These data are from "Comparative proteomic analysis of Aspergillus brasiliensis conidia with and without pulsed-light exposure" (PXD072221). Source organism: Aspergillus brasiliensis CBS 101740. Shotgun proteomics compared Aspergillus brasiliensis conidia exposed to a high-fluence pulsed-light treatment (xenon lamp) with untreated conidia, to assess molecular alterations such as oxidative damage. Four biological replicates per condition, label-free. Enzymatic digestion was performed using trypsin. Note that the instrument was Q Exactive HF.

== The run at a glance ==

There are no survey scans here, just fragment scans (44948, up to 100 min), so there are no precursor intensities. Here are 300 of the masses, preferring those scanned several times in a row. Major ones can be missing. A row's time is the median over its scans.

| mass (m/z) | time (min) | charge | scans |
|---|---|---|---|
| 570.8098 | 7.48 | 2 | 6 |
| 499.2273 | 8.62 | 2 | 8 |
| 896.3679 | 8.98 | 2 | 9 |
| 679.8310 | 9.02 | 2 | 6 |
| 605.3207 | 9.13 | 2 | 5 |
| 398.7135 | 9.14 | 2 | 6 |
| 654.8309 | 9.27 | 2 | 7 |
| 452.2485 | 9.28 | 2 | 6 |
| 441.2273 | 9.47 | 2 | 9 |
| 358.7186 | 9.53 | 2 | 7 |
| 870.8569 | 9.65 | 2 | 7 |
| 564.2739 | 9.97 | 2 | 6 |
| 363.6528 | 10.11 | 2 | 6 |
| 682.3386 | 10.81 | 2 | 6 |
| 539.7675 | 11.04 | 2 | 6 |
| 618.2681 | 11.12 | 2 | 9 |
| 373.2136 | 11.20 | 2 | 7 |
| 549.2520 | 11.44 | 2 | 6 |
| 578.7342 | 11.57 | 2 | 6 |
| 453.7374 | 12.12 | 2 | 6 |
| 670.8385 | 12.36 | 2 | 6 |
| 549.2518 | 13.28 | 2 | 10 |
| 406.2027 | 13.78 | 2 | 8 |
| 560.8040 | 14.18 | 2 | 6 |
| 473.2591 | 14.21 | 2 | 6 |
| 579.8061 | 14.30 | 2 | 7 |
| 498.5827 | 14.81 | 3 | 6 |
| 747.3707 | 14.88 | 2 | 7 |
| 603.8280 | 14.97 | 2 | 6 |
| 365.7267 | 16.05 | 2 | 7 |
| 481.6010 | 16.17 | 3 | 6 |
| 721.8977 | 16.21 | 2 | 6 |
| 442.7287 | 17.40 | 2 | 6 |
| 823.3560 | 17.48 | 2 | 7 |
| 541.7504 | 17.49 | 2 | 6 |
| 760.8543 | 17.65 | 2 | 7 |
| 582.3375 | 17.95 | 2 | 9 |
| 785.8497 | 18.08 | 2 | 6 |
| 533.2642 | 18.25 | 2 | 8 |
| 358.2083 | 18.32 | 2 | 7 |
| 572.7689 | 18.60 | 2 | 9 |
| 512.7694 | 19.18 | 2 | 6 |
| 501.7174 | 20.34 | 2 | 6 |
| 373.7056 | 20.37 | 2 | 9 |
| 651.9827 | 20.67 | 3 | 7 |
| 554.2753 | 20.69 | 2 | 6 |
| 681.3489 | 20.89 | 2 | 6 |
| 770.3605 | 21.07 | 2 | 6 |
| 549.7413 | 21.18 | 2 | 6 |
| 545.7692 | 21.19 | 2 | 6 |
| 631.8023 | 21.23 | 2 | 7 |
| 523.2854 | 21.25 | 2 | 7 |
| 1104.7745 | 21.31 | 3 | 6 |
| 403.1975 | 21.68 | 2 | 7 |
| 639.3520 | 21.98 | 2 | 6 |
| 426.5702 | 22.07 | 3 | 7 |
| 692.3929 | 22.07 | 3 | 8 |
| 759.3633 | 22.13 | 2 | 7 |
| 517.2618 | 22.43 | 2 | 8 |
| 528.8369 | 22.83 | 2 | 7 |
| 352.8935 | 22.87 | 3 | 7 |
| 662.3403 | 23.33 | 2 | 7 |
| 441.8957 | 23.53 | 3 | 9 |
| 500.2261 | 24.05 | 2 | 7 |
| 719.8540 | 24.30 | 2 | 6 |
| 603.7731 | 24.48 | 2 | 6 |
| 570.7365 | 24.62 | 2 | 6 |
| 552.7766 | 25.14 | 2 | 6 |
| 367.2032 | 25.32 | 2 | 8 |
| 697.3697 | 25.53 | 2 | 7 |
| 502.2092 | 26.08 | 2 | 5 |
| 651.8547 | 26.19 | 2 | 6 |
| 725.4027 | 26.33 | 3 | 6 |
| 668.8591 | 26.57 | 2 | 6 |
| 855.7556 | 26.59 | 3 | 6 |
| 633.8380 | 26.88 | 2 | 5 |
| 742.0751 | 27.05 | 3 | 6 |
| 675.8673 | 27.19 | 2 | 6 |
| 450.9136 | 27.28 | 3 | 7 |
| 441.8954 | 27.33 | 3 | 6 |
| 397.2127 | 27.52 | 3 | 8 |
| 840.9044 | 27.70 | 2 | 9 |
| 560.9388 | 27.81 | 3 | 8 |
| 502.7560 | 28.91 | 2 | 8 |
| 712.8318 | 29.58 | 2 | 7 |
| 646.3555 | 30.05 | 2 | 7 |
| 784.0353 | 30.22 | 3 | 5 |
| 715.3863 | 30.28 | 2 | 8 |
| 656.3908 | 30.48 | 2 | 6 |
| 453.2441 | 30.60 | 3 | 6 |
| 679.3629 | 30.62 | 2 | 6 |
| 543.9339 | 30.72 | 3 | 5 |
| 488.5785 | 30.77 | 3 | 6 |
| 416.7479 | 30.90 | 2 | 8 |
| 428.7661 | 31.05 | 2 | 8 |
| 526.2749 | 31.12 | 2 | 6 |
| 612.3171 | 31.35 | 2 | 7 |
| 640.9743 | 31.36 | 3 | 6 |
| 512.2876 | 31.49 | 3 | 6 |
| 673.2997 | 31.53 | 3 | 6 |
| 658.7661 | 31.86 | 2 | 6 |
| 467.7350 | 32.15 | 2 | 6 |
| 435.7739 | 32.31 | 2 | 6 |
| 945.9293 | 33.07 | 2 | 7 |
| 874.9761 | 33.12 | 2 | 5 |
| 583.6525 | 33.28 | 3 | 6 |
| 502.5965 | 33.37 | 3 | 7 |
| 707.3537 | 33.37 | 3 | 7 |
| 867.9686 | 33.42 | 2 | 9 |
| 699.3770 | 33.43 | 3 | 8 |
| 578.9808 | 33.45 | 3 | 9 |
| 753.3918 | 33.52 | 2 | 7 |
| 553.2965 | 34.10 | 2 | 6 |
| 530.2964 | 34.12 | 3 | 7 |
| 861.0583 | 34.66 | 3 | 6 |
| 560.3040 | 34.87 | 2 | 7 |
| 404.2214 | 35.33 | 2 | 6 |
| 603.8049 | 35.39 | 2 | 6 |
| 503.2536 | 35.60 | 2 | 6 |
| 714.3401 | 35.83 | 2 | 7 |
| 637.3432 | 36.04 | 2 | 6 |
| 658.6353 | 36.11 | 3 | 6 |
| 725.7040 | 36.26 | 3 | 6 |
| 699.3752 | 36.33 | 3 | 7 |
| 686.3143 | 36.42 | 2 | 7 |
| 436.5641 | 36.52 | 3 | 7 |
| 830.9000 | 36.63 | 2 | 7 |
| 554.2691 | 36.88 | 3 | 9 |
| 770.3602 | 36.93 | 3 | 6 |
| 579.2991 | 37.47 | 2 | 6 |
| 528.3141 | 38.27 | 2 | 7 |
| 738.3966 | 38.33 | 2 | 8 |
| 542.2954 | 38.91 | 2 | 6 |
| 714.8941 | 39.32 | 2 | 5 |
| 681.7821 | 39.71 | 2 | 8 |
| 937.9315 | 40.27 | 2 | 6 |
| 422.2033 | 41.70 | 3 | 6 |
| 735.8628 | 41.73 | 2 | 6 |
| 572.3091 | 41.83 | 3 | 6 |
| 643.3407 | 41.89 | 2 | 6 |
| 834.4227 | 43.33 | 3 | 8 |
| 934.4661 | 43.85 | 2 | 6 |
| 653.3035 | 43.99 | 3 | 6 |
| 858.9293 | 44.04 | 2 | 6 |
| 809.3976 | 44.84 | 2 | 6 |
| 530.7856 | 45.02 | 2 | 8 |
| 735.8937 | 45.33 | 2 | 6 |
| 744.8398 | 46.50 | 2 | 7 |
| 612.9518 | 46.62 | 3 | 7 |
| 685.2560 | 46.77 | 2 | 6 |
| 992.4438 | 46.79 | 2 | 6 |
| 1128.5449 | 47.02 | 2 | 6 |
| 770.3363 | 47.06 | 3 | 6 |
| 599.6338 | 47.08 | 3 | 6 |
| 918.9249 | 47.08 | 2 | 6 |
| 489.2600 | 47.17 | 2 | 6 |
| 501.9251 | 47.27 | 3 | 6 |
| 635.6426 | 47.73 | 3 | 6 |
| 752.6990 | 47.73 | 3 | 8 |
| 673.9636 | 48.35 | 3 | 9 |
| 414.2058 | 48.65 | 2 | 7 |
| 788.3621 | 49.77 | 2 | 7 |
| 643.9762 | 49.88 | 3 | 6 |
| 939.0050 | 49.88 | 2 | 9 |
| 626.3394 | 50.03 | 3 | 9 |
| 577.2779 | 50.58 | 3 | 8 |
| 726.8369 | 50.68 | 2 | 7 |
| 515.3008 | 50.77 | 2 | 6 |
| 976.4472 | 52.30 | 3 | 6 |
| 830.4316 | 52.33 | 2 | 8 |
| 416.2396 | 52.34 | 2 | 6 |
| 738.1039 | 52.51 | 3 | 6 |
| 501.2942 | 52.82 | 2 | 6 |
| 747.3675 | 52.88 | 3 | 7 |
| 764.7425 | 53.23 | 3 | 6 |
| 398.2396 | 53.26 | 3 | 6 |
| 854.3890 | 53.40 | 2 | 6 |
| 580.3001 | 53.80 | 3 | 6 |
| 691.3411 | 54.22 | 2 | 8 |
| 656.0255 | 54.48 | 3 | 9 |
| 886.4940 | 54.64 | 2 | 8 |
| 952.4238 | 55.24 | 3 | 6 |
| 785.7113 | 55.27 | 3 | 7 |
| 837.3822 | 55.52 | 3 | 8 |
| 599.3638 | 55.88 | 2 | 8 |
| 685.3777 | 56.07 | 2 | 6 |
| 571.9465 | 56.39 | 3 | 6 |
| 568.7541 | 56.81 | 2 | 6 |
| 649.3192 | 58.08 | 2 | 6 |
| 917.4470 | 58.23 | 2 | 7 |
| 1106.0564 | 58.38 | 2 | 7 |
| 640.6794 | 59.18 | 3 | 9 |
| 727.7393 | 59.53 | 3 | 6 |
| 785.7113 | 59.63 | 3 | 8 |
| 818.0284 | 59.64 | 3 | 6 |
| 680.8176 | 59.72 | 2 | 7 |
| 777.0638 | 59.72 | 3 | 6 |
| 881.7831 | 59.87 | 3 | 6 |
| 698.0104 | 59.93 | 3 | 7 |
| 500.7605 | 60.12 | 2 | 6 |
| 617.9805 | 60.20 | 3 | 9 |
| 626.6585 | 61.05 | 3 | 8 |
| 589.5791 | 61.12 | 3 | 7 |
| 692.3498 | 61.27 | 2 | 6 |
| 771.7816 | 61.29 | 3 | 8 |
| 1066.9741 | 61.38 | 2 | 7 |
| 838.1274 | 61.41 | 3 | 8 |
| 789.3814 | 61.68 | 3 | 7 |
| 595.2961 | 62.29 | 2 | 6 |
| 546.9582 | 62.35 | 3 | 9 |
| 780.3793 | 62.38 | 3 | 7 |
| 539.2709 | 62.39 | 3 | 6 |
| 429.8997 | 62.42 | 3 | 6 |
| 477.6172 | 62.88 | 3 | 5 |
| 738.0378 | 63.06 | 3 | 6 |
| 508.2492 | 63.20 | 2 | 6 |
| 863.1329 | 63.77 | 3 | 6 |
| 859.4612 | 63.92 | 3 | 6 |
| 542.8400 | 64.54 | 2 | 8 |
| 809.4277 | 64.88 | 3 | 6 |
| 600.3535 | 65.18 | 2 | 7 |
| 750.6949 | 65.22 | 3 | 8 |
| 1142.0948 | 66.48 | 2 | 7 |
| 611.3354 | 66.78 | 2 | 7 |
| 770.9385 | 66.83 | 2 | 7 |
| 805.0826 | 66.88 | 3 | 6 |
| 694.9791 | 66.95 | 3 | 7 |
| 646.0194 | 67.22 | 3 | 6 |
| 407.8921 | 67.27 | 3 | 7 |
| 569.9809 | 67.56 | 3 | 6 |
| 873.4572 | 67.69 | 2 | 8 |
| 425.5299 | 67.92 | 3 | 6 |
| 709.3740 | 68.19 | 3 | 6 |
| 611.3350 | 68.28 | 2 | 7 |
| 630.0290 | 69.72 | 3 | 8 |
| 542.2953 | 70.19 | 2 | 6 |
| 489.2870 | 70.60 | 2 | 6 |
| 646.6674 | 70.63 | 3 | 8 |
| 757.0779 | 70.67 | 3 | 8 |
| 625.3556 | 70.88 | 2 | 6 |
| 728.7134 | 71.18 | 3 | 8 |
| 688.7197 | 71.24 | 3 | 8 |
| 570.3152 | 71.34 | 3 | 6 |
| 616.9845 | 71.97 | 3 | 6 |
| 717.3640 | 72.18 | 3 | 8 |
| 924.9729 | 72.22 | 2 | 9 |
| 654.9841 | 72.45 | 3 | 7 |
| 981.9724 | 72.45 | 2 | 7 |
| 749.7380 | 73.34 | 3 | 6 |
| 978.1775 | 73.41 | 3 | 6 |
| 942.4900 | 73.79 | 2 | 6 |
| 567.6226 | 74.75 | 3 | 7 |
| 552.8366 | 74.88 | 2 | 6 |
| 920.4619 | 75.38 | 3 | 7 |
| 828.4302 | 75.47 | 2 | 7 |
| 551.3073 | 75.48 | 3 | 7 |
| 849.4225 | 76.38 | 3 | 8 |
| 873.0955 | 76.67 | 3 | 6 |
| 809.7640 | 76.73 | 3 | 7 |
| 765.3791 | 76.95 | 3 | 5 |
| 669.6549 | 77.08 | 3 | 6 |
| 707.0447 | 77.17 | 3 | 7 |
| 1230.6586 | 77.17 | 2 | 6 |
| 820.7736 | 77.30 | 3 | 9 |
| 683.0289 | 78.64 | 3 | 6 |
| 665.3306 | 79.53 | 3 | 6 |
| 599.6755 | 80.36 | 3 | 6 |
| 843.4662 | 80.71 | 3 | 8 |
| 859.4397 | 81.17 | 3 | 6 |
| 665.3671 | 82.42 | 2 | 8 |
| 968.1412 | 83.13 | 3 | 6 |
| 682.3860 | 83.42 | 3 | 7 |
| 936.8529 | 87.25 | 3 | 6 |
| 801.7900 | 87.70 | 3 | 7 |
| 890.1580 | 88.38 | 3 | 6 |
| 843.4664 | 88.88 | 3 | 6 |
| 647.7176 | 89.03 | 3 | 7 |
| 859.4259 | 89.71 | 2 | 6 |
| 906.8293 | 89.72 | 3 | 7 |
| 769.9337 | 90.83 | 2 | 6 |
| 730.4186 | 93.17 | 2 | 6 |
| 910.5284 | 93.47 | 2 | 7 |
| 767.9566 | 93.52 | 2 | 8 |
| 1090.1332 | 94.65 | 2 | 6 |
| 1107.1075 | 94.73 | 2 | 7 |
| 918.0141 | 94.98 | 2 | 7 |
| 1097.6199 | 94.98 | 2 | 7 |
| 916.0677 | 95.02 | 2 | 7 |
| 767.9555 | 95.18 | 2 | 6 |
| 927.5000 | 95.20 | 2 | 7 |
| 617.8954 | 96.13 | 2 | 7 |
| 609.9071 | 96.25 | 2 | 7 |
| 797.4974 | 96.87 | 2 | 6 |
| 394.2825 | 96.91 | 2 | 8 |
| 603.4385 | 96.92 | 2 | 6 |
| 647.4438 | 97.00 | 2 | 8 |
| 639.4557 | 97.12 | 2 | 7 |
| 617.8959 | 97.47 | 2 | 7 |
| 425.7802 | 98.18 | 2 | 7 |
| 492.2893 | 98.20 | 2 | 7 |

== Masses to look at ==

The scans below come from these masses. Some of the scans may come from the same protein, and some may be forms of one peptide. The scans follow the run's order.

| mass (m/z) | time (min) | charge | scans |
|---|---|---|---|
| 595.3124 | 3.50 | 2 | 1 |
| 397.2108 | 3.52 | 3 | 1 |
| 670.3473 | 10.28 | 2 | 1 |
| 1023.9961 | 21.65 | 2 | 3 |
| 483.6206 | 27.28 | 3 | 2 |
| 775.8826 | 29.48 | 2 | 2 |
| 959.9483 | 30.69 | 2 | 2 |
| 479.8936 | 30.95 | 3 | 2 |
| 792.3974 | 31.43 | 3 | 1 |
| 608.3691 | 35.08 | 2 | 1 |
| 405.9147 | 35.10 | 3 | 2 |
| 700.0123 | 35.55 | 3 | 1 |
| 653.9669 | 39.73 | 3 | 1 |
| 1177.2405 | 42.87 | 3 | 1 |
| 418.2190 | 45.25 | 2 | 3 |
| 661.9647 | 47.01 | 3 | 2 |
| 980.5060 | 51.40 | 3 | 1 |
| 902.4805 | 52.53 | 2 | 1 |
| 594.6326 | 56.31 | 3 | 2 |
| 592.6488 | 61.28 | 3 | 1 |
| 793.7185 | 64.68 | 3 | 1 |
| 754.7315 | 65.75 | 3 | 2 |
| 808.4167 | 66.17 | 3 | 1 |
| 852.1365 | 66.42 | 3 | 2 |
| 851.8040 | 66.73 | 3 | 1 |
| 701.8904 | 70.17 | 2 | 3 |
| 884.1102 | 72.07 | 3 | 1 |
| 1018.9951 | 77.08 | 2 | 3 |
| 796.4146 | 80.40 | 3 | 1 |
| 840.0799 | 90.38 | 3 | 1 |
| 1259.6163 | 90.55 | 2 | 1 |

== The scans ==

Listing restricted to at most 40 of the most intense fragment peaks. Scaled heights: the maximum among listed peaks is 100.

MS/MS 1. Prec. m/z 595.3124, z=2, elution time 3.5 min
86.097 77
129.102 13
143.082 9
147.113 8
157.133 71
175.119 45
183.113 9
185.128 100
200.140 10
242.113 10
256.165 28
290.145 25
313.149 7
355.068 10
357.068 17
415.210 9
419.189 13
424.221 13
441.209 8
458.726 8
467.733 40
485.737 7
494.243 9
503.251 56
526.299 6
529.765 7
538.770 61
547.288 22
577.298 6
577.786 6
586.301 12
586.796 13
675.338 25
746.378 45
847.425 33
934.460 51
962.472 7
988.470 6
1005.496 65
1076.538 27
Fragment ions: y1+ +R = 175.12; y2+ +D = 290.15; y3+ +E = 419.19; y4+ +K = 547.29; y5+ +Q = 675.34; y6+ +A = 746.38; y7+ +T = 847.43; y7++ = 424.22; y8+ +S = 934.46; y8++ = 467.73; y9+ +A = 1005.50; y9++ = 503.25; y10+ +A = 1076.54; y10++ = 538.77; b2+ +IA = 185.13; b3+ +A = 256.17; y7-H2O++ = 415.21; y8-H2O++ = 458.73; y9-NH3+ = 988.47; y9-H2O++ = 494.24; y10-H2O++ = 529.77; a2+ = 157.13; parent-H2O++ = 586.30; parent-NH3++ = 586.80; int AA = 143.08; imm(L/I) = 86.10
Putative peptide: IAASTAQKEDR 0.99

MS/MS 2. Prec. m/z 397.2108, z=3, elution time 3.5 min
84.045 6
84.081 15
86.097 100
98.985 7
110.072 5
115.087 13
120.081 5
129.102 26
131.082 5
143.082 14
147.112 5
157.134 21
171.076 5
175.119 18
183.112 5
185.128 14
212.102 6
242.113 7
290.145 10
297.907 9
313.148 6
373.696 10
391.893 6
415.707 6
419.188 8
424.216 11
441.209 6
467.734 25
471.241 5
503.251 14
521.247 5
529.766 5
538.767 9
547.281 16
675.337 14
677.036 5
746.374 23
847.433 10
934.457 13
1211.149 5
Same neutral mass as scan 1, in a different charge state and at about the same time. Recurring here: scan 1's y5+, y6+, y7+, y7++, y8+, y8++, y9++ and y10++.
Fragment ions: y1+ +R = 175.12; y2+ +D = 290.15; y3+ +E = 419.19; y4+ +K = 547.28; y5+ +Q = 675.34; y6+ +A = 746.37; y6++ = 373.70; y7+ +T = 847.43; y7++ = 424.22; y8+ +S = 934.46; y8++ = 467.73; y9++ +A = 503.25; y10++ +A = 538.77; b2+ +IA = 185.13; y7-NH3++ = 415.71; y10-H2O++ = 529.77; a2+ = 157.13; int AA-CO = 115.09; int AA = 143.08; imm(E-H2O) = 84.05; imm(K-NH3) = 84.08; imm(L/I) = 86.10
Putative peptide: IAASTAQKEDR 0.99

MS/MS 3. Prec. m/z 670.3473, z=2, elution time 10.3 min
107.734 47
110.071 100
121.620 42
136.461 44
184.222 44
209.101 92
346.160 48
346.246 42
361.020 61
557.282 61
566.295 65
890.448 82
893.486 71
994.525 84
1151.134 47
Fragment ions: y9+ = 893.49; y10+ +T = 994.53; y11++ +H = 566.30; b2+ +AH = 209.10; b3+ +H = 346.16; imm(H) = 110.07
Putative peptide: AHHTVLATGGYGR 0.90

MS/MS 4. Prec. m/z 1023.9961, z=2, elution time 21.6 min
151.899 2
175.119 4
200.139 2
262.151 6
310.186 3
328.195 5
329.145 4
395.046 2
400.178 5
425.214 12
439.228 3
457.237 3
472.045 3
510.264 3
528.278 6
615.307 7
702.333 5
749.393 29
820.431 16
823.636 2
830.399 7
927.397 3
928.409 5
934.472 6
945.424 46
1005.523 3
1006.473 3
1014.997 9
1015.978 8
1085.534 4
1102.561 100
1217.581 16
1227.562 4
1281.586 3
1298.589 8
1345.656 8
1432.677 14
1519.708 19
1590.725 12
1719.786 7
Fragment ions: y1+ +R = 175.12; y2+ +S = 262.15; y3+ +Y = 425.21; y6+ +PNI = 749.39; y7+ +A = 820.43; y8+ +N = 934.47; y9+ +A = 1005.52; y10+ +P = 1102.56; y11+ +D = 1217.58; y12+ +Q = 1345.66; y13+ +S = 1432.68; y14+ +S = 1519.71; y15+ +A = 1590.73; y16+ +E = 1719.79; b2+ +KA = 200.14; b3+ +Q = 328.20; b4+ +E = 457.24; b5+ +A = 528.28; b6+ +S = 615.31; b7+ +S = 702.33; b8+ +Q = 830.40; b9+ +D = 945.42; b12+ +PAN = 1227.56; b13+ +A = 1298.59; y10-NH3+ = 1085.53; b3-H2O+ = 310.19; b4-H2O+ = 439.23; b5-H2O+ = 510.26; b9-NH3+ = 928.41; b13-NH3+ = 1281.59; parent-H2O++ = 1015.00; int AQE = 329.15
Putative peptide: KAQEASSQDPANAPNIYSR 0.99

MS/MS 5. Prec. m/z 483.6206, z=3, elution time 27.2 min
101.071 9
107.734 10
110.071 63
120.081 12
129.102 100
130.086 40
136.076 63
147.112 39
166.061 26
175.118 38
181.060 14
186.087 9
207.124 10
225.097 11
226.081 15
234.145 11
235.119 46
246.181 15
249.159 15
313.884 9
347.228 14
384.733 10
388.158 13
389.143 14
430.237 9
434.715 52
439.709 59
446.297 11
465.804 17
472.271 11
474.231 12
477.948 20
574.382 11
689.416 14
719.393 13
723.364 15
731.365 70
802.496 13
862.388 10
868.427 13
Fragment ions: y1+ +K = 147.11; y2+ +V = 246.18; y3+ +T = 347.23; y4+ +V = 446.30; y5+ +K = 574.38; y6+ +D = 689.42; y7+ +L = 802.50; y8++ +K = 465.80; y1-H2O+ = 129.10; y1-NH3+ = 130.09; b2-H2O+ = 225.10; b2-NH3+ = 226.08; b3-H2O+ = 388.16; b3-NH3+ = 389.14; a1+ = 101.07; parent-NH3+++ = 477.95; imm(Y) = 136.08
Putative peptide: QNYIKLDKVTVK 0.99

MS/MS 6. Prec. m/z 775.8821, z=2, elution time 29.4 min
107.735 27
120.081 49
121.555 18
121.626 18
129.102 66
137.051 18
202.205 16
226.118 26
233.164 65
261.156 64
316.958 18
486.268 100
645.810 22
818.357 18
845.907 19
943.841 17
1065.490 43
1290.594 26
Fragment ions: y4+ = 486.27; b2+ +FL = 261.16; b9+ = 1065.49; b11+ +PQ = 1290.59; b11++ = 645.81; y1-H2O+ = 129.10; a2+ = 233.16; int PQ = 226.12; imm(F) = 120.08
Putative peptide: FLGDQFNKDPQNK 0.90

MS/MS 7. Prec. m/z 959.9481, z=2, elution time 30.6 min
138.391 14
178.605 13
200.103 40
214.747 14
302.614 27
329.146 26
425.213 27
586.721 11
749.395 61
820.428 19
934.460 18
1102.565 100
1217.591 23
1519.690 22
Compared with scan 4, the neutral mass is about 128.10 Da lighter. Shared peaks include that scan's y3+, y6+, y7+, y10+ and y11+. Moved by the same mass: that scan's b3+ to 200.10 (b2+ here), b4+ to 329.15 (b3+ here).
Fragment ions: y3+ +YSR = 425.21; y6+ +PNI = 749.40; y7+ +A = 820.43; y10+ +PAN = 1102.57; y11+ +D = 1217.59; b2+ +AQ = 200.10; b3+ +E = 329.15
Putative peptide: AQEASSQDPANAPNIYSR 0.99

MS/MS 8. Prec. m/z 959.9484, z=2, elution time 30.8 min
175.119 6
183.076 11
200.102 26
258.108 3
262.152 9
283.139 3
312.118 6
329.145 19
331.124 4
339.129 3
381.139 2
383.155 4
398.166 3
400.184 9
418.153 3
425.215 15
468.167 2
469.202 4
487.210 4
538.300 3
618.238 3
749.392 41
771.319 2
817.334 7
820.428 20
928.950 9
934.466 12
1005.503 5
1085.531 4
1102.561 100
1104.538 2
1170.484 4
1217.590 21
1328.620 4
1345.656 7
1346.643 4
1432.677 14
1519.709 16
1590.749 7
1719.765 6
Same precursor as scan 7 and at about the same time. Shared peaks include scan 7's b2+, b3+, y3+, y6+, y7+, y10+ and y11+.
Fragment ions: y1+ +R = 175.12; y2+ +S = 262.15; y3+ +Y = 425.22; y4+ +I = 538.30; y6+ +PN = 749.39; y7+ +A = 820.43; y8+ +N = 934.47; y9+ +A = 1005.50; y10+ +P = 1102.56; y11+ +D = 1217.59; y12+ +Q = 1345.66; y13+ +S = 1432.68; y14+ +S = 1519.71; y15+ +A = 1590.75; y16+ +E = 1719.77; b2+ +AQ = 200.10; b3+ +E = 329.15; b4+ +A = 400.18; b5+ +S = 487.21; b8+ +SQD = 817.33; b12+ = 1170.48; y10-NH3+ = 1085.53; y12-NH3+ = 1328.62; b2-NH3+ = 183.08; b3-NH3+ = 312.12; b4-NH3+ = 383.16; b5-H2O+ = 469.20; int QE = 258.11; int PAN = 283.14; int SQD = 331.12; int DPAN = 398.17; int SSQD = 418.15
Putative peptide: AQEASSQDPANAPNIYSR 0.99

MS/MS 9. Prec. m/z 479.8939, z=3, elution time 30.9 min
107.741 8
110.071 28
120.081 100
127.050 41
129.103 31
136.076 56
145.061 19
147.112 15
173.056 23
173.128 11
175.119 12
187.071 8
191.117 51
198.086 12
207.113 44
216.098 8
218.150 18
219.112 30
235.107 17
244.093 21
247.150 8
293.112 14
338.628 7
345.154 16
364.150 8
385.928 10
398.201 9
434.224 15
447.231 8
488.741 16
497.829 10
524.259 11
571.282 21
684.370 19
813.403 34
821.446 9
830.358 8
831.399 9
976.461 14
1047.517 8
Fragment ions: y1+ +K = 147.11; y2+ +A = 218.15; y4+ +SE = 434.22; y5+ +H = 571.28; y6+ +I = 684.37; y7+ +E = 813.40; y8+ +Y = 976.46; y8++ = 488.74; y9+ +A = 1047.52; y9++ = 524.26; b2+ +GD = 173.06; b3+ +A = 244.09; y1-H2O+ = 129.10; y7-H2O++ = 398.20; a2+ = 145.06; a3+ = 216.10; int DA = 187.07; int AF-CO = 191.12; int AY-CO = 207.11; int AF = 219.11; int AY = 235.11; int YE = 293.11; int AYE = 364.15; imm(H) = 110.07; imm(F) = 120.08; imm(Y) = 136.08
Putative peptide: GDAFAYEIHSEAK 0.99

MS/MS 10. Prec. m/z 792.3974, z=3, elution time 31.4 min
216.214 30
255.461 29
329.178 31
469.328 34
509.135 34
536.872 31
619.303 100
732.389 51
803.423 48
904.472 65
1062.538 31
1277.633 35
Fragment ions: y5+ = 619.30; y6+ +I = 732.39; y7+ +A = 803.42; y8+ +T = 904.47; y10+ +GT = 1062.54; y12+ +TN = 1277.63; b3+ +ITN = 329.18
Putative peptide: ITNVNQTNGGVTNGTTAITQNEK 0.90

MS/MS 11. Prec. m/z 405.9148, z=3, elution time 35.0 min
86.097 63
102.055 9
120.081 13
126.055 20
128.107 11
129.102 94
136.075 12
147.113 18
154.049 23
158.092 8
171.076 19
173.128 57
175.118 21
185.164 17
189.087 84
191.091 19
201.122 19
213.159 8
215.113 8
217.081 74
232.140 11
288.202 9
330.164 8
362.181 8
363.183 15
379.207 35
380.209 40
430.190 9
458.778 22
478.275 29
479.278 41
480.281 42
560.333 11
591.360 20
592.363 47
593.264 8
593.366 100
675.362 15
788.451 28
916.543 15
Fragment ions: y1+ +K = 147.11; y5+ = 560.33; y6+ +D = 675.36; y7+ +I = 788.45; y8+ +K = 916.54; y8++ = 458.78; b2+ +VT = 201.12; y1-H2O+ = 129.10; a2+ = 173.13; int DSLN = 430.19; imm(L/I) = 86.10
Putative peptide: VTVKIDSLNVK 0.99

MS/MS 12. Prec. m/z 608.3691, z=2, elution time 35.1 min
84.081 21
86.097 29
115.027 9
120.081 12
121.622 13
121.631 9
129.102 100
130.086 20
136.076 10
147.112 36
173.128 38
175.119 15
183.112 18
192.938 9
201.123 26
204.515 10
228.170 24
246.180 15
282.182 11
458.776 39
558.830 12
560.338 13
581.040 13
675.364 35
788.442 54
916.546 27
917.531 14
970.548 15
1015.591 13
Same neutral mass as scan 11, in a different charge state and at about the same time. Shared peaks include scan 11's b2+, y1+, y5+, y6+, y7+, y8+ and y8++.
Fragment ions: y1+ +K = 147.11; y2+ +V = 246.18; y5+ +SLN = 560.34; y6+ +D = 675.36; y7+ +I = 788.44; y8+ +K = 916.55; y8++ = 458.78; y10++ +TV = 558.83; b2+ +VT = 201.12; b9+ = 970.55; y1-H2O+ = 129.10; y1-NH3+ = 130.09; y2-H2O+ = 228.17; b2-H2O+ = 183.11; b3-H2O+ = 282.18; a2+ = 173.13; imm(K-NH3) = 84.08; imm(L/I) = 86.10
Putative peptide: VTVKIDSLNVK 0.99

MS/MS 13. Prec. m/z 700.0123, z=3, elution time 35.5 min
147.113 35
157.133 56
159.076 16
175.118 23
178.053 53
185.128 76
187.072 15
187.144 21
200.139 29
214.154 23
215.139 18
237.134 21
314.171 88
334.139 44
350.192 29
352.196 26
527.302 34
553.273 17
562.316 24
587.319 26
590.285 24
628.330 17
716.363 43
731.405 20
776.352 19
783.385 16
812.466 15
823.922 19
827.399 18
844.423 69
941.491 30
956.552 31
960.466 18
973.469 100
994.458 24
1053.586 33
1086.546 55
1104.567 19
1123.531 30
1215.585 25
Fragment ions: y1+ +K = 147.11; y5+ = 562.32; y6++ +H = 350.19; y7+ +I = 812.47; y8+ +E = 941.49; y9+ +Y = 1104.57; y14++ = 783.39; b2+ +DA = 187.07; b3+ +F = 334.14; b6+ +AKG = 590.29; b8+ +DA = 776.35; b10+ +FA = 994.46; y9-H2O+ = 1086.55; a2+ = 159.08
Putative peptide: DAFAKGDAFAYEIHSEAKK 0.99

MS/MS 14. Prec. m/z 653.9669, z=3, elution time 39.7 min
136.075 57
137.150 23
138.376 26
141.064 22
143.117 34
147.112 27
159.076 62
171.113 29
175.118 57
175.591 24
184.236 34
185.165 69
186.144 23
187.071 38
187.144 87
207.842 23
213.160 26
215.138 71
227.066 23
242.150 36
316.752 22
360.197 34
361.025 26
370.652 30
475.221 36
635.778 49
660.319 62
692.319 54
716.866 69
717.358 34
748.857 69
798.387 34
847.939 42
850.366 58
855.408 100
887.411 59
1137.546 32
Fragment ions: y1+ +R = 175.12; y10++ = 635.78; y11++ +L = 692.32; y12++ +L = 748.86; y15++ +GGY = 887.41; b2+ +GE = 187.07; y11-CH4SO++ = 660.32; y15-CH4SO++ = 855.41; a2+ = 159.08; imm(Y) = 136.08
Putative peptide: GEGGYLLNSEGERFM[Oxidation]ER 0.90

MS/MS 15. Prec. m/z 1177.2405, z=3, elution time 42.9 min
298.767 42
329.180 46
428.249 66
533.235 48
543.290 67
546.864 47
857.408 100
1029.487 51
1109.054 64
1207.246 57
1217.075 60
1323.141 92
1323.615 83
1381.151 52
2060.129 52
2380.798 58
Fragment ions: y5+ = 543.29; y9+ = 857.41; b3+ +ITN = 329.18; b4+ +V = 428.25
Putative peptide: ITNVNQTNGGVTNGTTAITQNEKVTN[Deamidated]GGAEPVDGR via the M+1 peak 0.20; alternatively ITNVNQTN[Deamidated]GGVTNGTTAITQNEKVTNGGAEPVDGR via the M+1 peak 0.15; alternatively ITNVNQTNGGVTN[Deamidated]GTTAITQNEKVTNGGAEPVDGR via the M+1 peak 0.15

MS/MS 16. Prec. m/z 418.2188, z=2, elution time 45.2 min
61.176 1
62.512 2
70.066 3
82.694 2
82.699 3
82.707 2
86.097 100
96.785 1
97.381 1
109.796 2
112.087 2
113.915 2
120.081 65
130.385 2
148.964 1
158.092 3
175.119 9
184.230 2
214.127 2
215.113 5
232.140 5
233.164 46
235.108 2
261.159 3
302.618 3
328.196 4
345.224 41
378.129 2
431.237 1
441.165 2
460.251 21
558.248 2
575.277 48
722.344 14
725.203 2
Fragment ions: y1+ +R = 175.12; y2+ +G = 232.14; y3+ +L = 345.22; y4+ +D = 460.25; y5+ +D = 575.28; y6+ +F = 722.34; b2+ +LF = 261.16; y1-NH3+ = 158.09; y2-H2O+ = 214.13; y2-NH3+ = 215.11; y3-NH3+ = 328.20; y5-NH3+ = 558.25; a2+ = 233.16; int FDD = 378.13; imm(L/I) = 86.10; imm(R-NH3) = 112.09; imm(F) = 120.08
Putative peptide: LFDDLGR 0.99

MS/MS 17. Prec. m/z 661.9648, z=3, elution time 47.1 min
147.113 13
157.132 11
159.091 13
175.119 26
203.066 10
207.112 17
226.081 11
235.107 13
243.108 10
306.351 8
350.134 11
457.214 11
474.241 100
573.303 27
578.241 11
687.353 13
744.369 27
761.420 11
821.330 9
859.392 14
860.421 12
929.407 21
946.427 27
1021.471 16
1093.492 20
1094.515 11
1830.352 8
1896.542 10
Fragment ions: y1+ +R = 175.12; y5+ = 474.24; y6+ +V = 573.30; y7+ +N = 687.35; y8+ +G = 744.37; y9+ +D = 859.39; y10+ +S = 946.43; y11+ +F = 1093.49; b2+ +FS = 235.11; b3+ +D = 350.13; b5+ +EV = 578.24; y5-NH3+ = 457.21; y10-NH3+ = 929.41; a2+ = 207.11; int SD = 203.07; int NQ = 243.11
Putative peptide: FSDEVNQAFSDGNVGGNAR 0.99

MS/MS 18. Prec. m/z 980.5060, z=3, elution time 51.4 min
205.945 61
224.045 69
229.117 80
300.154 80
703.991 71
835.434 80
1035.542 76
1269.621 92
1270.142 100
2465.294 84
Fragment ions: y7+ = 835.43; y9+ +SI = 1035.54; b2+ +DI = 229.12; b3+ +A = 300.15
Putative peptide: DIATPGKPHKELSSDAGAQSIADLDFVR via the M+1 peak 0.50; alternatively DIATPGKPHKELSSDAGAQ[Deamidated]SIADLDFVR 0.10

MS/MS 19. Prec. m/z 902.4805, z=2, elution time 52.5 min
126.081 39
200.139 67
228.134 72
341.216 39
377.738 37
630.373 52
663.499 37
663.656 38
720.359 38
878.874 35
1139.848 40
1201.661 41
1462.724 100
Fragment ions: y6+ = 630.37; y12+ = 1201.66; y14+ +TC[Carbamidomethyl] = 1462.72; b2+ +NL = 228.13; b3+ +L = 341.22; a2+ = 200.14
Putative peptide: NLLTC[Carbamidomethyl]ASQTAIAAANRK via the M+1 peak 0.90

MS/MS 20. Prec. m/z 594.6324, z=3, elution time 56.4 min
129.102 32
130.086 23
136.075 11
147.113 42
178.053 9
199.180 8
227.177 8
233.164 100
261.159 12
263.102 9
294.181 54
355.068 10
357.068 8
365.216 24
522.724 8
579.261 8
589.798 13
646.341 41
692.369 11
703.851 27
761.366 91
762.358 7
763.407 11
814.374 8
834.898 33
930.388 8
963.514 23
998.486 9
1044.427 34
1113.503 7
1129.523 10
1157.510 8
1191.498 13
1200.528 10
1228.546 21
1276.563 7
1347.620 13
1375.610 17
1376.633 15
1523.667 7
Fragment ions: y1+ +K = 147.11; y2+ +F = 294.18; y3+ +A = 365.22; y11++ = 589.80; y12++ +L = 646.34; y13++ +D = 703.85; y14++ +D = 761.37; y15++ +F = 834.90; b2+ +LF = 261.16; y1-H2O+ = 129.10; y1-NH3+ = 130.09; a2+ = 233.16; int FD = 263.10
Putative peptide: LFDDLGRDNSGNIAFK 0.98

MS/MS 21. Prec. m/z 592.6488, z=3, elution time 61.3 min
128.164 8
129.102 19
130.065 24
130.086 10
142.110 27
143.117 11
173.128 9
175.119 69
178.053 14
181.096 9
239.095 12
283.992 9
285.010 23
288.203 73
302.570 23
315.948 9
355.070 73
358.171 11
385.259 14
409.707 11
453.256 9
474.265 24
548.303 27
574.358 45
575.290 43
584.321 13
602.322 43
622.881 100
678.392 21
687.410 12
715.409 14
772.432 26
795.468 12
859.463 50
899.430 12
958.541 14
Fragment ions: y1+ +R = 175.12; y2+ +L = 288.20; y4+ +AD = 474.27; y5+ +Q = 602.32; y6+ +I = 715.41; y7+ +G = 772.43; y8+ +S = 859.46; b3+ +DNK = 358.17; b7++ = 409.71; y5-H2O+ = 584.32
Putative peptide: DNKIM[Oxidation]ISVSGIQADLR 0.99

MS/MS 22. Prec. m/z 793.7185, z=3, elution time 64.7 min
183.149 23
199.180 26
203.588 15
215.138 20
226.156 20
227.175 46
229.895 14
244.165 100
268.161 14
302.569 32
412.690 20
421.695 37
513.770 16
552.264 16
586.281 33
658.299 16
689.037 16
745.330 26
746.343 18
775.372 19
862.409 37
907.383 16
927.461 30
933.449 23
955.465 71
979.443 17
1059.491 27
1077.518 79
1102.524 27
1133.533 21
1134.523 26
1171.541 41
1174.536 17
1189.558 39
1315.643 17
Fragment ions: y2+ +PK = 244.17; y7+ = 775.37; y8+ +S = 862.41; y9+ +A = 933.45; y11+ +GS = 1077.52; b5+ = 658.30; b6+ +S = 745.33; b7++ +P = 421.70; b8+ +I = 955.47; b9+ +F = 1102.52; b10+ +S = 1189.56; y2-H2O+ = 226.16; y11-H2O+ = 1059.49; b7-H2O++ = 412.69; b10-H2O+ = 1171.54; b10-H2O++ = 586.28; a8+ = 927.46
Putative peptide: GERWESPIFSIGSASESSDIPK 0.99

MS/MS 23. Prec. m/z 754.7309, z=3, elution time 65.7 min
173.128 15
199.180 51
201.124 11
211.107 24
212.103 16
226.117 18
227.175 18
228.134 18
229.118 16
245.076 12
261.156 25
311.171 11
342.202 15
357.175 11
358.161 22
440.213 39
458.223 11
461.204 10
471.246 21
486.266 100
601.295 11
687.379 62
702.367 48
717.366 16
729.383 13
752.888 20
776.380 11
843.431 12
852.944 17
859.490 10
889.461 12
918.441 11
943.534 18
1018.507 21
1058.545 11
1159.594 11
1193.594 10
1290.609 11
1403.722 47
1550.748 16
Fragment ions: y2+ +NK = 261.16; y4+ +PQ = 486.27; y5+ +D = 601.30; y6+ +K = 729.38; y7+ +N = 843.43; y11+ = 1290.61; y13+ +FL = 1550.75; y17++ = 1018.51; b2+ +IL = 227.18; b3+ +D = 342.20; b4+ +E = 471.25; b7+ +LKF = 859.49; b18++ = 1058.55; a2+ = 199.18; int LDE = 358.16
Putative peptide: ILDELKFLGDQFNKDPQNK 0.99

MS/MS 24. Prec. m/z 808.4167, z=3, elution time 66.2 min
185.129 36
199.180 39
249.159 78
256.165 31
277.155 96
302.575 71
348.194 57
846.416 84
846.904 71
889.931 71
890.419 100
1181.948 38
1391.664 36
Fragment ions: y16++ = 846.42; y17++ +S = 889.93; b2+ +YL = 277.16; b3+ +A = 348.19; b16++ = 846.90; a2+ = 249.16; int LA = 185.13; int AIA = 256.17
Putative peptide: YLAIAISPGFEDGKDDVVEGTVK 0.60

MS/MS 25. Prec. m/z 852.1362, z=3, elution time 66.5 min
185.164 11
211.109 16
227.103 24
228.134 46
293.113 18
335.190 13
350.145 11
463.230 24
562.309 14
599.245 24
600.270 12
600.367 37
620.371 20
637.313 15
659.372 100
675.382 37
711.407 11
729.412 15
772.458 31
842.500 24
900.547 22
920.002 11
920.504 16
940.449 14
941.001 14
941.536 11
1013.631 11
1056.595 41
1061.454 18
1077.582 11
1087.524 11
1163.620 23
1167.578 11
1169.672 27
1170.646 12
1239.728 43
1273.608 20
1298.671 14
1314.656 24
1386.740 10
Fragment ions: y3+ +STK = 335.19; y6+ +GGI = 562.31; y7+ +P = 659.37; y8+ +L = 772.46; y9+ +K = 900.55; y10+ +I = 1013.63; y12+ +PE = 1239.73; y12++ = 620.37; y17++ = 920.00; y20++ +TTL = 1077.58; y22++ +TA = 1163.62; b2+ +VQ = 228.13; b11+ = 1167.58; b12+ +F = 1314.66; b2-NH3+ = 211.11; int PE = 227.10; y17++ iso1 = 920.50
Putative peptide: VQTATTLHDSLFPEIKLPGGISTK via the M+1 peak 0.90

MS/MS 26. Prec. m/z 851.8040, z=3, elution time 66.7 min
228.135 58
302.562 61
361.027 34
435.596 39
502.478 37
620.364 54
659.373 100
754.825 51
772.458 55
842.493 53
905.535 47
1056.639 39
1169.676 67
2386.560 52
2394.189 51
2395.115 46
Fragment ions: y7+ = 659.37; y8+ +L = 772.46; y12++ = 620.36; b2+ +VQ = 228.14
Putative peptide: VQTATTLHDSLFPEIKLPGGISTK 0.60

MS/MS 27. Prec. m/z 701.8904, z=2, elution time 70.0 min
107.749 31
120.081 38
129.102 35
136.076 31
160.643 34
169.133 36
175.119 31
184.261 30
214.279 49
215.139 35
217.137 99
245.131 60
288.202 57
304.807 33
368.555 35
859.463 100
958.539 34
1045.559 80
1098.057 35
Compared with scan 21, this peptide measures about 373.16 Da lighter. Recurring here: scan 21's y1+, y2+ and y8+.
Fragment ions: y1+ +R = 175.12; y2+ +L = 288.20; y8+ = 859.46; y9+ +V = 958.54; y10+ +S = 1045.56; b2+ +IM = 245.13; a2+ = 217.14
Putative peptide: IMISVSGIQADLR 0.99

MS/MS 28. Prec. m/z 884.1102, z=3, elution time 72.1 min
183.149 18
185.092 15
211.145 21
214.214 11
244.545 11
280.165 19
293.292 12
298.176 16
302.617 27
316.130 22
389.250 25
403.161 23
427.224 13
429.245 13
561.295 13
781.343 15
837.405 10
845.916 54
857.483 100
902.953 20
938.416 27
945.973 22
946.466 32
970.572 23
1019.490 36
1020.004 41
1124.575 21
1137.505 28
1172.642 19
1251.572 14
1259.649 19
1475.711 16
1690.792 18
Fragment ions: y3+ +ITR = 389.25; y5+ +GD = 561.30; y8+ +PKA = 857.48; y8++ = 429.25; y9+ +I = 970.57; y11+ +SD = 1172.64; y12+ +S = 1259.65; y14+ +SE = 1475.71; y17+ +GSA = 1690.79; y17++ = 845.92; y19++ +SI = 945.97; y20++ +F = 1019.49; y22++ +PI = 1124.58; b2+ +WE = 316.13; b3+ +S = 403.16; y17-NH3++ = 837.41; int PI-CO = 183.15; int SP = 185.09; int PI = 211.15; int SPI-H2O = 280.17; int SPI = 298.18
Putative peptide: WESPIFSIGSASESSDIPKAGDITR 0.90

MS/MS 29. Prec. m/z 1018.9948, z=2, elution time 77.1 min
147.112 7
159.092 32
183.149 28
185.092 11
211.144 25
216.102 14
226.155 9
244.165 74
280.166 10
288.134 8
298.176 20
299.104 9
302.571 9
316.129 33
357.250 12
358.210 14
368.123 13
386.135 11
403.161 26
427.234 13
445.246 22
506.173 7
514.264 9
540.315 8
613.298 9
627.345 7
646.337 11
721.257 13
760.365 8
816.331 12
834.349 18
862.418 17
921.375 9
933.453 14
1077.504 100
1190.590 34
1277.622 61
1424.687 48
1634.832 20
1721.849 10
Against scan 22, the neutral mass is about 342.16 Da lighter. The peaks in common include scan 22's y2+, y8+, y9+ and y11+. Shifted by that mass: scan 22's b6+ to 403.16 (b3+ here), b8+ to 613.30 (b5+ here), b9+ to 760.37 (b6+ here).
Fragment ions: y1+ +K = 147.11; y2+ +P = 244.17; y3+ +I = 357.25; y6+ +SSD = 646.34; y8+ +SE = 862.42; y9+ +A = 933.45; y11+ +GS = 1077.50; y12+ +I = 1190.59; y13+ +S = 1277.62; y14+ +F = 1424.69; y16+ +PI = 1634.83; y17+ +S = 1721.85; b2+ +WE = 316.13; b3+ +S = 403.16; b5+ +PI = 613.30; b6+ +F = 760.37; y2-H2O+ = 226.16; a2+ = 288.13; int PI-CO = 183.15; int SP = 185.09; int PI = 211.14; int SPI-H2O = 280.17; int SPI = 298.18; int PIF = 358.21; int SPIF = 445.25; imm(W) = 159.09
Putative peptide: WESPIFSIGSASESSDIPK 0.99

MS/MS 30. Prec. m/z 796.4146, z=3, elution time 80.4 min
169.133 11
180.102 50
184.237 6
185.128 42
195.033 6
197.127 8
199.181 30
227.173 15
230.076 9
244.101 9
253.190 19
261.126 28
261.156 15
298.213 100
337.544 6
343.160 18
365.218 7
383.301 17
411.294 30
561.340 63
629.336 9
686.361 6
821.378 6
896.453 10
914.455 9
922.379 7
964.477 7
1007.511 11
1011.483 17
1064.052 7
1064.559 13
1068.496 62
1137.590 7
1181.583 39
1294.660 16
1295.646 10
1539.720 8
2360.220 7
Fragment ions: y2+ +NK = 261.16; y5+ +YYV = 686.36; y16++ = 914.46; y18++ +SV = 1007.51; y20++ +M[Oxidation]I = 1137.59; b2+ +IM[Oxidation] = 261.13; b19++ = 1064.05; b2-CH4SO+ = 197.13; b6-H2O+ = 629.34; b19++ iso1 = 1064.56
Putative peptide: IM[Oxidation]ISVSGIQADLRDVSYYVNK 0.90
Probable second peptide in the scan: IAIIIGDGYDPVAFK/2 at m/z 796.44, with b2+ = 185.13; b3+ = 298.21; y3+ = 365.22; b4+ = 411.29; y5+ = 561.34; y8+ = 896.45; y9+ = 1011.48; y10+ = 1068.50; y11+ = 1181.58; y12+ = 1294.66

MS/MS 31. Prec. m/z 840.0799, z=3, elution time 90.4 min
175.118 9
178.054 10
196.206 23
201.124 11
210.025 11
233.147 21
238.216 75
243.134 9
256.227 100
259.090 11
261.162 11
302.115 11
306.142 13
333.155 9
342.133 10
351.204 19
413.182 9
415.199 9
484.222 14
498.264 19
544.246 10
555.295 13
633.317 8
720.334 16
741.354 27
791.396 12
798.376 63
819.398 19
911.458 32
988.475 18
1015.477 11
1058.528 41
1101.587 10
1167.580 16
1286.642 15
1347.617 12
Fragment ions: y3+ +GFK = 351.20; y4+ +F = 498.26; y5+ +G = 555.30; y7+ +GE = 741.35; y8+ +G = 798.38; y9+ +L = 911.46; y10+ +F = 1058.53; y12+ +DI = 1286.64; b3+ +QGF = 333.16; b10+ = 988.48; b13+ +IMD = 1347.62; b4-NH3+ = 413.18; b5-NH3+ = 484.22; int IF = 261.16
Putative peptide: QGFPAITDTGIMDIFLGGEGFGFK 0.90

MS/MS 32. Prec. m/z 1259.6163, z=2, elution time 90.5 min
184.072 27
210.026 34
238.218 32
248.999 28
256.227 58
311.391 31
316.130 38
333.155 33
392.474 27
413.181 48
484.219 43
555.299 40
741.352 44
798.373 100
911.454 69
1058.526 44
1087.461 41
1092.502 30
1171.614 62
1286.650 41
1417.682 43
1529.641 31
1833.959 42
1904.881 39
Same neutral mass as scan 31, at another charge and at about the same time. Recurring here: that scan's b3+, y5+, y7+, y8+, y9+, y10+ and y12+.
Fragment ions: y5+ = 555.30; y7+ +GE = 741.35; y8+ +G = 798.37; y9+ +L = 911.45; y10+ +F = 1058.53; y11+ +I = 1171.61; y12+ +D = 1286.65; y13+ +M = 1417.68; y18+ = 1904.88; b3+ +QGF = 333.16; b3-NH3+ = 316.13; b4-NH3+ = 413.18; b5-NH3+ = 484.22
Putative peptide: QGFPAITDTGIMDIFLGGEGFGFK 0.90

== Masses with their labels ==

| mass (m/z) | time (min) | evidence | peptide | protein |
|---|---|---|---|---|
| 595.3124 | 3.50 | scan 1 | IAASTAQKEDR | Uncharacterized protein (A0A1L9USW0) |
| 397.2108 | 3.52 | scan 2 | IAASTAQKEDR | Uncharacterized protein (A0A1L9USW0) |
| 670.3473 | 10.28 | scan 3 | AHHTVLATGGYGR | Succinate dehydrogenase [ubiquinone] flavoprotein subunit, mitochondrial (A0A1L9UVK9) |
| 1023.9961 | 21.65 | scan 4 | KAQEASSQDPANAPNIYSR | Uncharacterized protein (A0A1L9USW0) |
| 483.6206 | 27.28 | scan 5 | QNYIKLDKVTVK | Uncharacterized protein (A0A1L9USW0) |
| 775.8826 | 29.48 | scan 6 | FLGDQFNKDPQNK | Uncharacterized protein (A0A1L9USW0) |
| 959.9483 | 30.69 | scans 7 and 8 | AQEASSQDPANAPNIYSR | Uncharacterized protein (A0A1L9USW0) |
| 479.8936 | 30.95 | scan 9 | GDAFAYEIHSEAK | Uncharacterized protein (A0A1L9USW0) |
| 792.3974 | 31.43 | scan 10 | ITNVNQTNGGVTNGTTAITQNEK | Uncharacterized protein (A0A1L9USW0) |
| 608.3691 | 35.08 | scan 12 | VTVKIDSLNVK | Uncharacterized protein (A0A1L9USW0) |
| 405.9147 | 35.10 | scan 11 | VTVKIDSLNVK | Uncharacterized protein (A0A1L9USW0) |
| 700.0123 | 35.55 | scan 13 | DAFAKGDAFAYEIHSEAKK | Uncharacterized protein (A0A1L9USW0) |
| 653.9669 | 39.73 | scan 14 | GEGGYLLNSEGERFM[Oxidation]ER | Succinate dehydrogenase [ubiquinone] flavoprotein subunit, mitochondrial (A0A1L9UVK9) |
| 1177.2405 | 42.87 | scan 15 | ITNVNQTNGGVTNGTTAITQNEKVTN[Deamidated]GGAEPVDGR via the M+1 peak (only a guess) | Uncharacterized protein (A0A1L9USW0), if the peptide is right |
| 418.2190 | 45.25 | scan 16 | LFDDLGR | Uncharacterized protein (A0A1L9USW0) |
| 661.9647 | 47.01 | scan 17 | FSDEVNQAFSDGNVGGNAR | Uncharacterized protein (A0A1L9USW0) |
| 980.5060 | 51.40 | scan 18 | DIATPGKPHKELSSDAGAQSIADLDFVR via the M+1 peak (uncertain) | Succinate dehydrogenase [ubiquinone] flavoprotein subunit, mitochondrial (A0A1L9UVK9), if the peptide is right |
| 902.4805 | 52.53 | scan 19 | NLLTC[Carbamidomethyl]ASQTAIAAANRK via the M+1 peak | Succinate dehydrogenase [ubiquinone] flavoprotein subunit, mitochondrial (A0A1L9UVK9) |
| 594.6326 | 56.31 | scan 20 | LFDDLGRDNSGNIAFK | Uncharacterized protein (A0A1L9USW0) |
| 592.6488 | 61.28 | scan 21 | DNKIM[Oxidation]ISVSGIQADLR | Uncharacterized protein (A0A1L9USW0) |
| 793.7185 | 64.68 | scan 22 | GERWESPIFSIGSASESSDIPK | Uncharacterized protein (A0A1L9USW0) |
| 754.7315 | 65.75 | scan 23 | ILDELKFLGDQFNKDPQNK | Uncharacterized protein (A0A1L9USW0) |
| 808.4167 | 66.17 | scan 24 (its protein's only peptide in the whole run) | YLAIAISPGFEDGKDDVVEGTVK (uncertain) | Uncharacterized protein (A0A1L9V0N8), if the peptide is right (rests on one peptide) |
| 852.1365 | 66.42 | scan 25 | VQTATTLHDSLFPEIKLPGGISTK via the M+1 peak | Uncharacterized protein (A0A1L9USW0) |
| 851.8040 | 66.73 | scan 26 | VQTATTLHDSLFPEIKLPGGISTK (uncertain) | Uncharacterized protein (A0A1L9USW0), if the peptide is right |
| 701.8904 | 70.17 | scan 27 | IMISVSGIQADLR | Uncharacterized protein (A0A1L9USW0) |
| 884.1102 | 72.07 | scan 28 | WESPIFSIGSASESSDIPKAGDITR | Uncharacterized protein (A0A1L9USW0) |
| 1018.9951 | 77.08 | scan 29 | WESPIFSIGSASESSDIPK | Uncharacterized protein (A0A1L9USW0) |
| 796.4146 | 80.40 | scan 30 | IM[Oxidation]ISVSGIQADLRDVSYYVNK | Uncharacterized protein (A0A1L9USW0) |
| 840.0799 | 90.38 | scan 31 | QGFPAITDTGIMDIFLGGEGFGFK | Uncharacterized protein (A0A1L9USW0) |
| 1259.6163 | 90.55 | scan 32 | QGFPAITDTGIMDIFLGGEGFGFK | Uncharacterized protein (A0A1L9USW0) |

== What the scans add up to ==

- Scans 1, 2, 4, 5, 6, 7, 8, 9, 10, 11, 12, 13, 16, 17, 20, 21, 22, 23, 25, 27, 28, 29, 30, 31 and 32: 21 peptides of Uncharacterized protein (ASPBRDRAFT_119451, A0A1L9USW0). These scans cover residues 436-454, 463-478, 551-574, 576-629, 664-700, 726-749, 760-787, 811-833 and 876-894 of its 909 residues. Scans 15 and 26 may belong here too.
- Scans 3, 14 and 19: 3 peptides of Succinate dehydrogenase [ubiquinone] flavoprotein subunit, mitochondrial (ASPBRDRAFT_71746, A0A1L9UVK9). These scans cover residues 247-259, 311-327 and 569-585 of its 646 residues. Scan 18 may belong here too.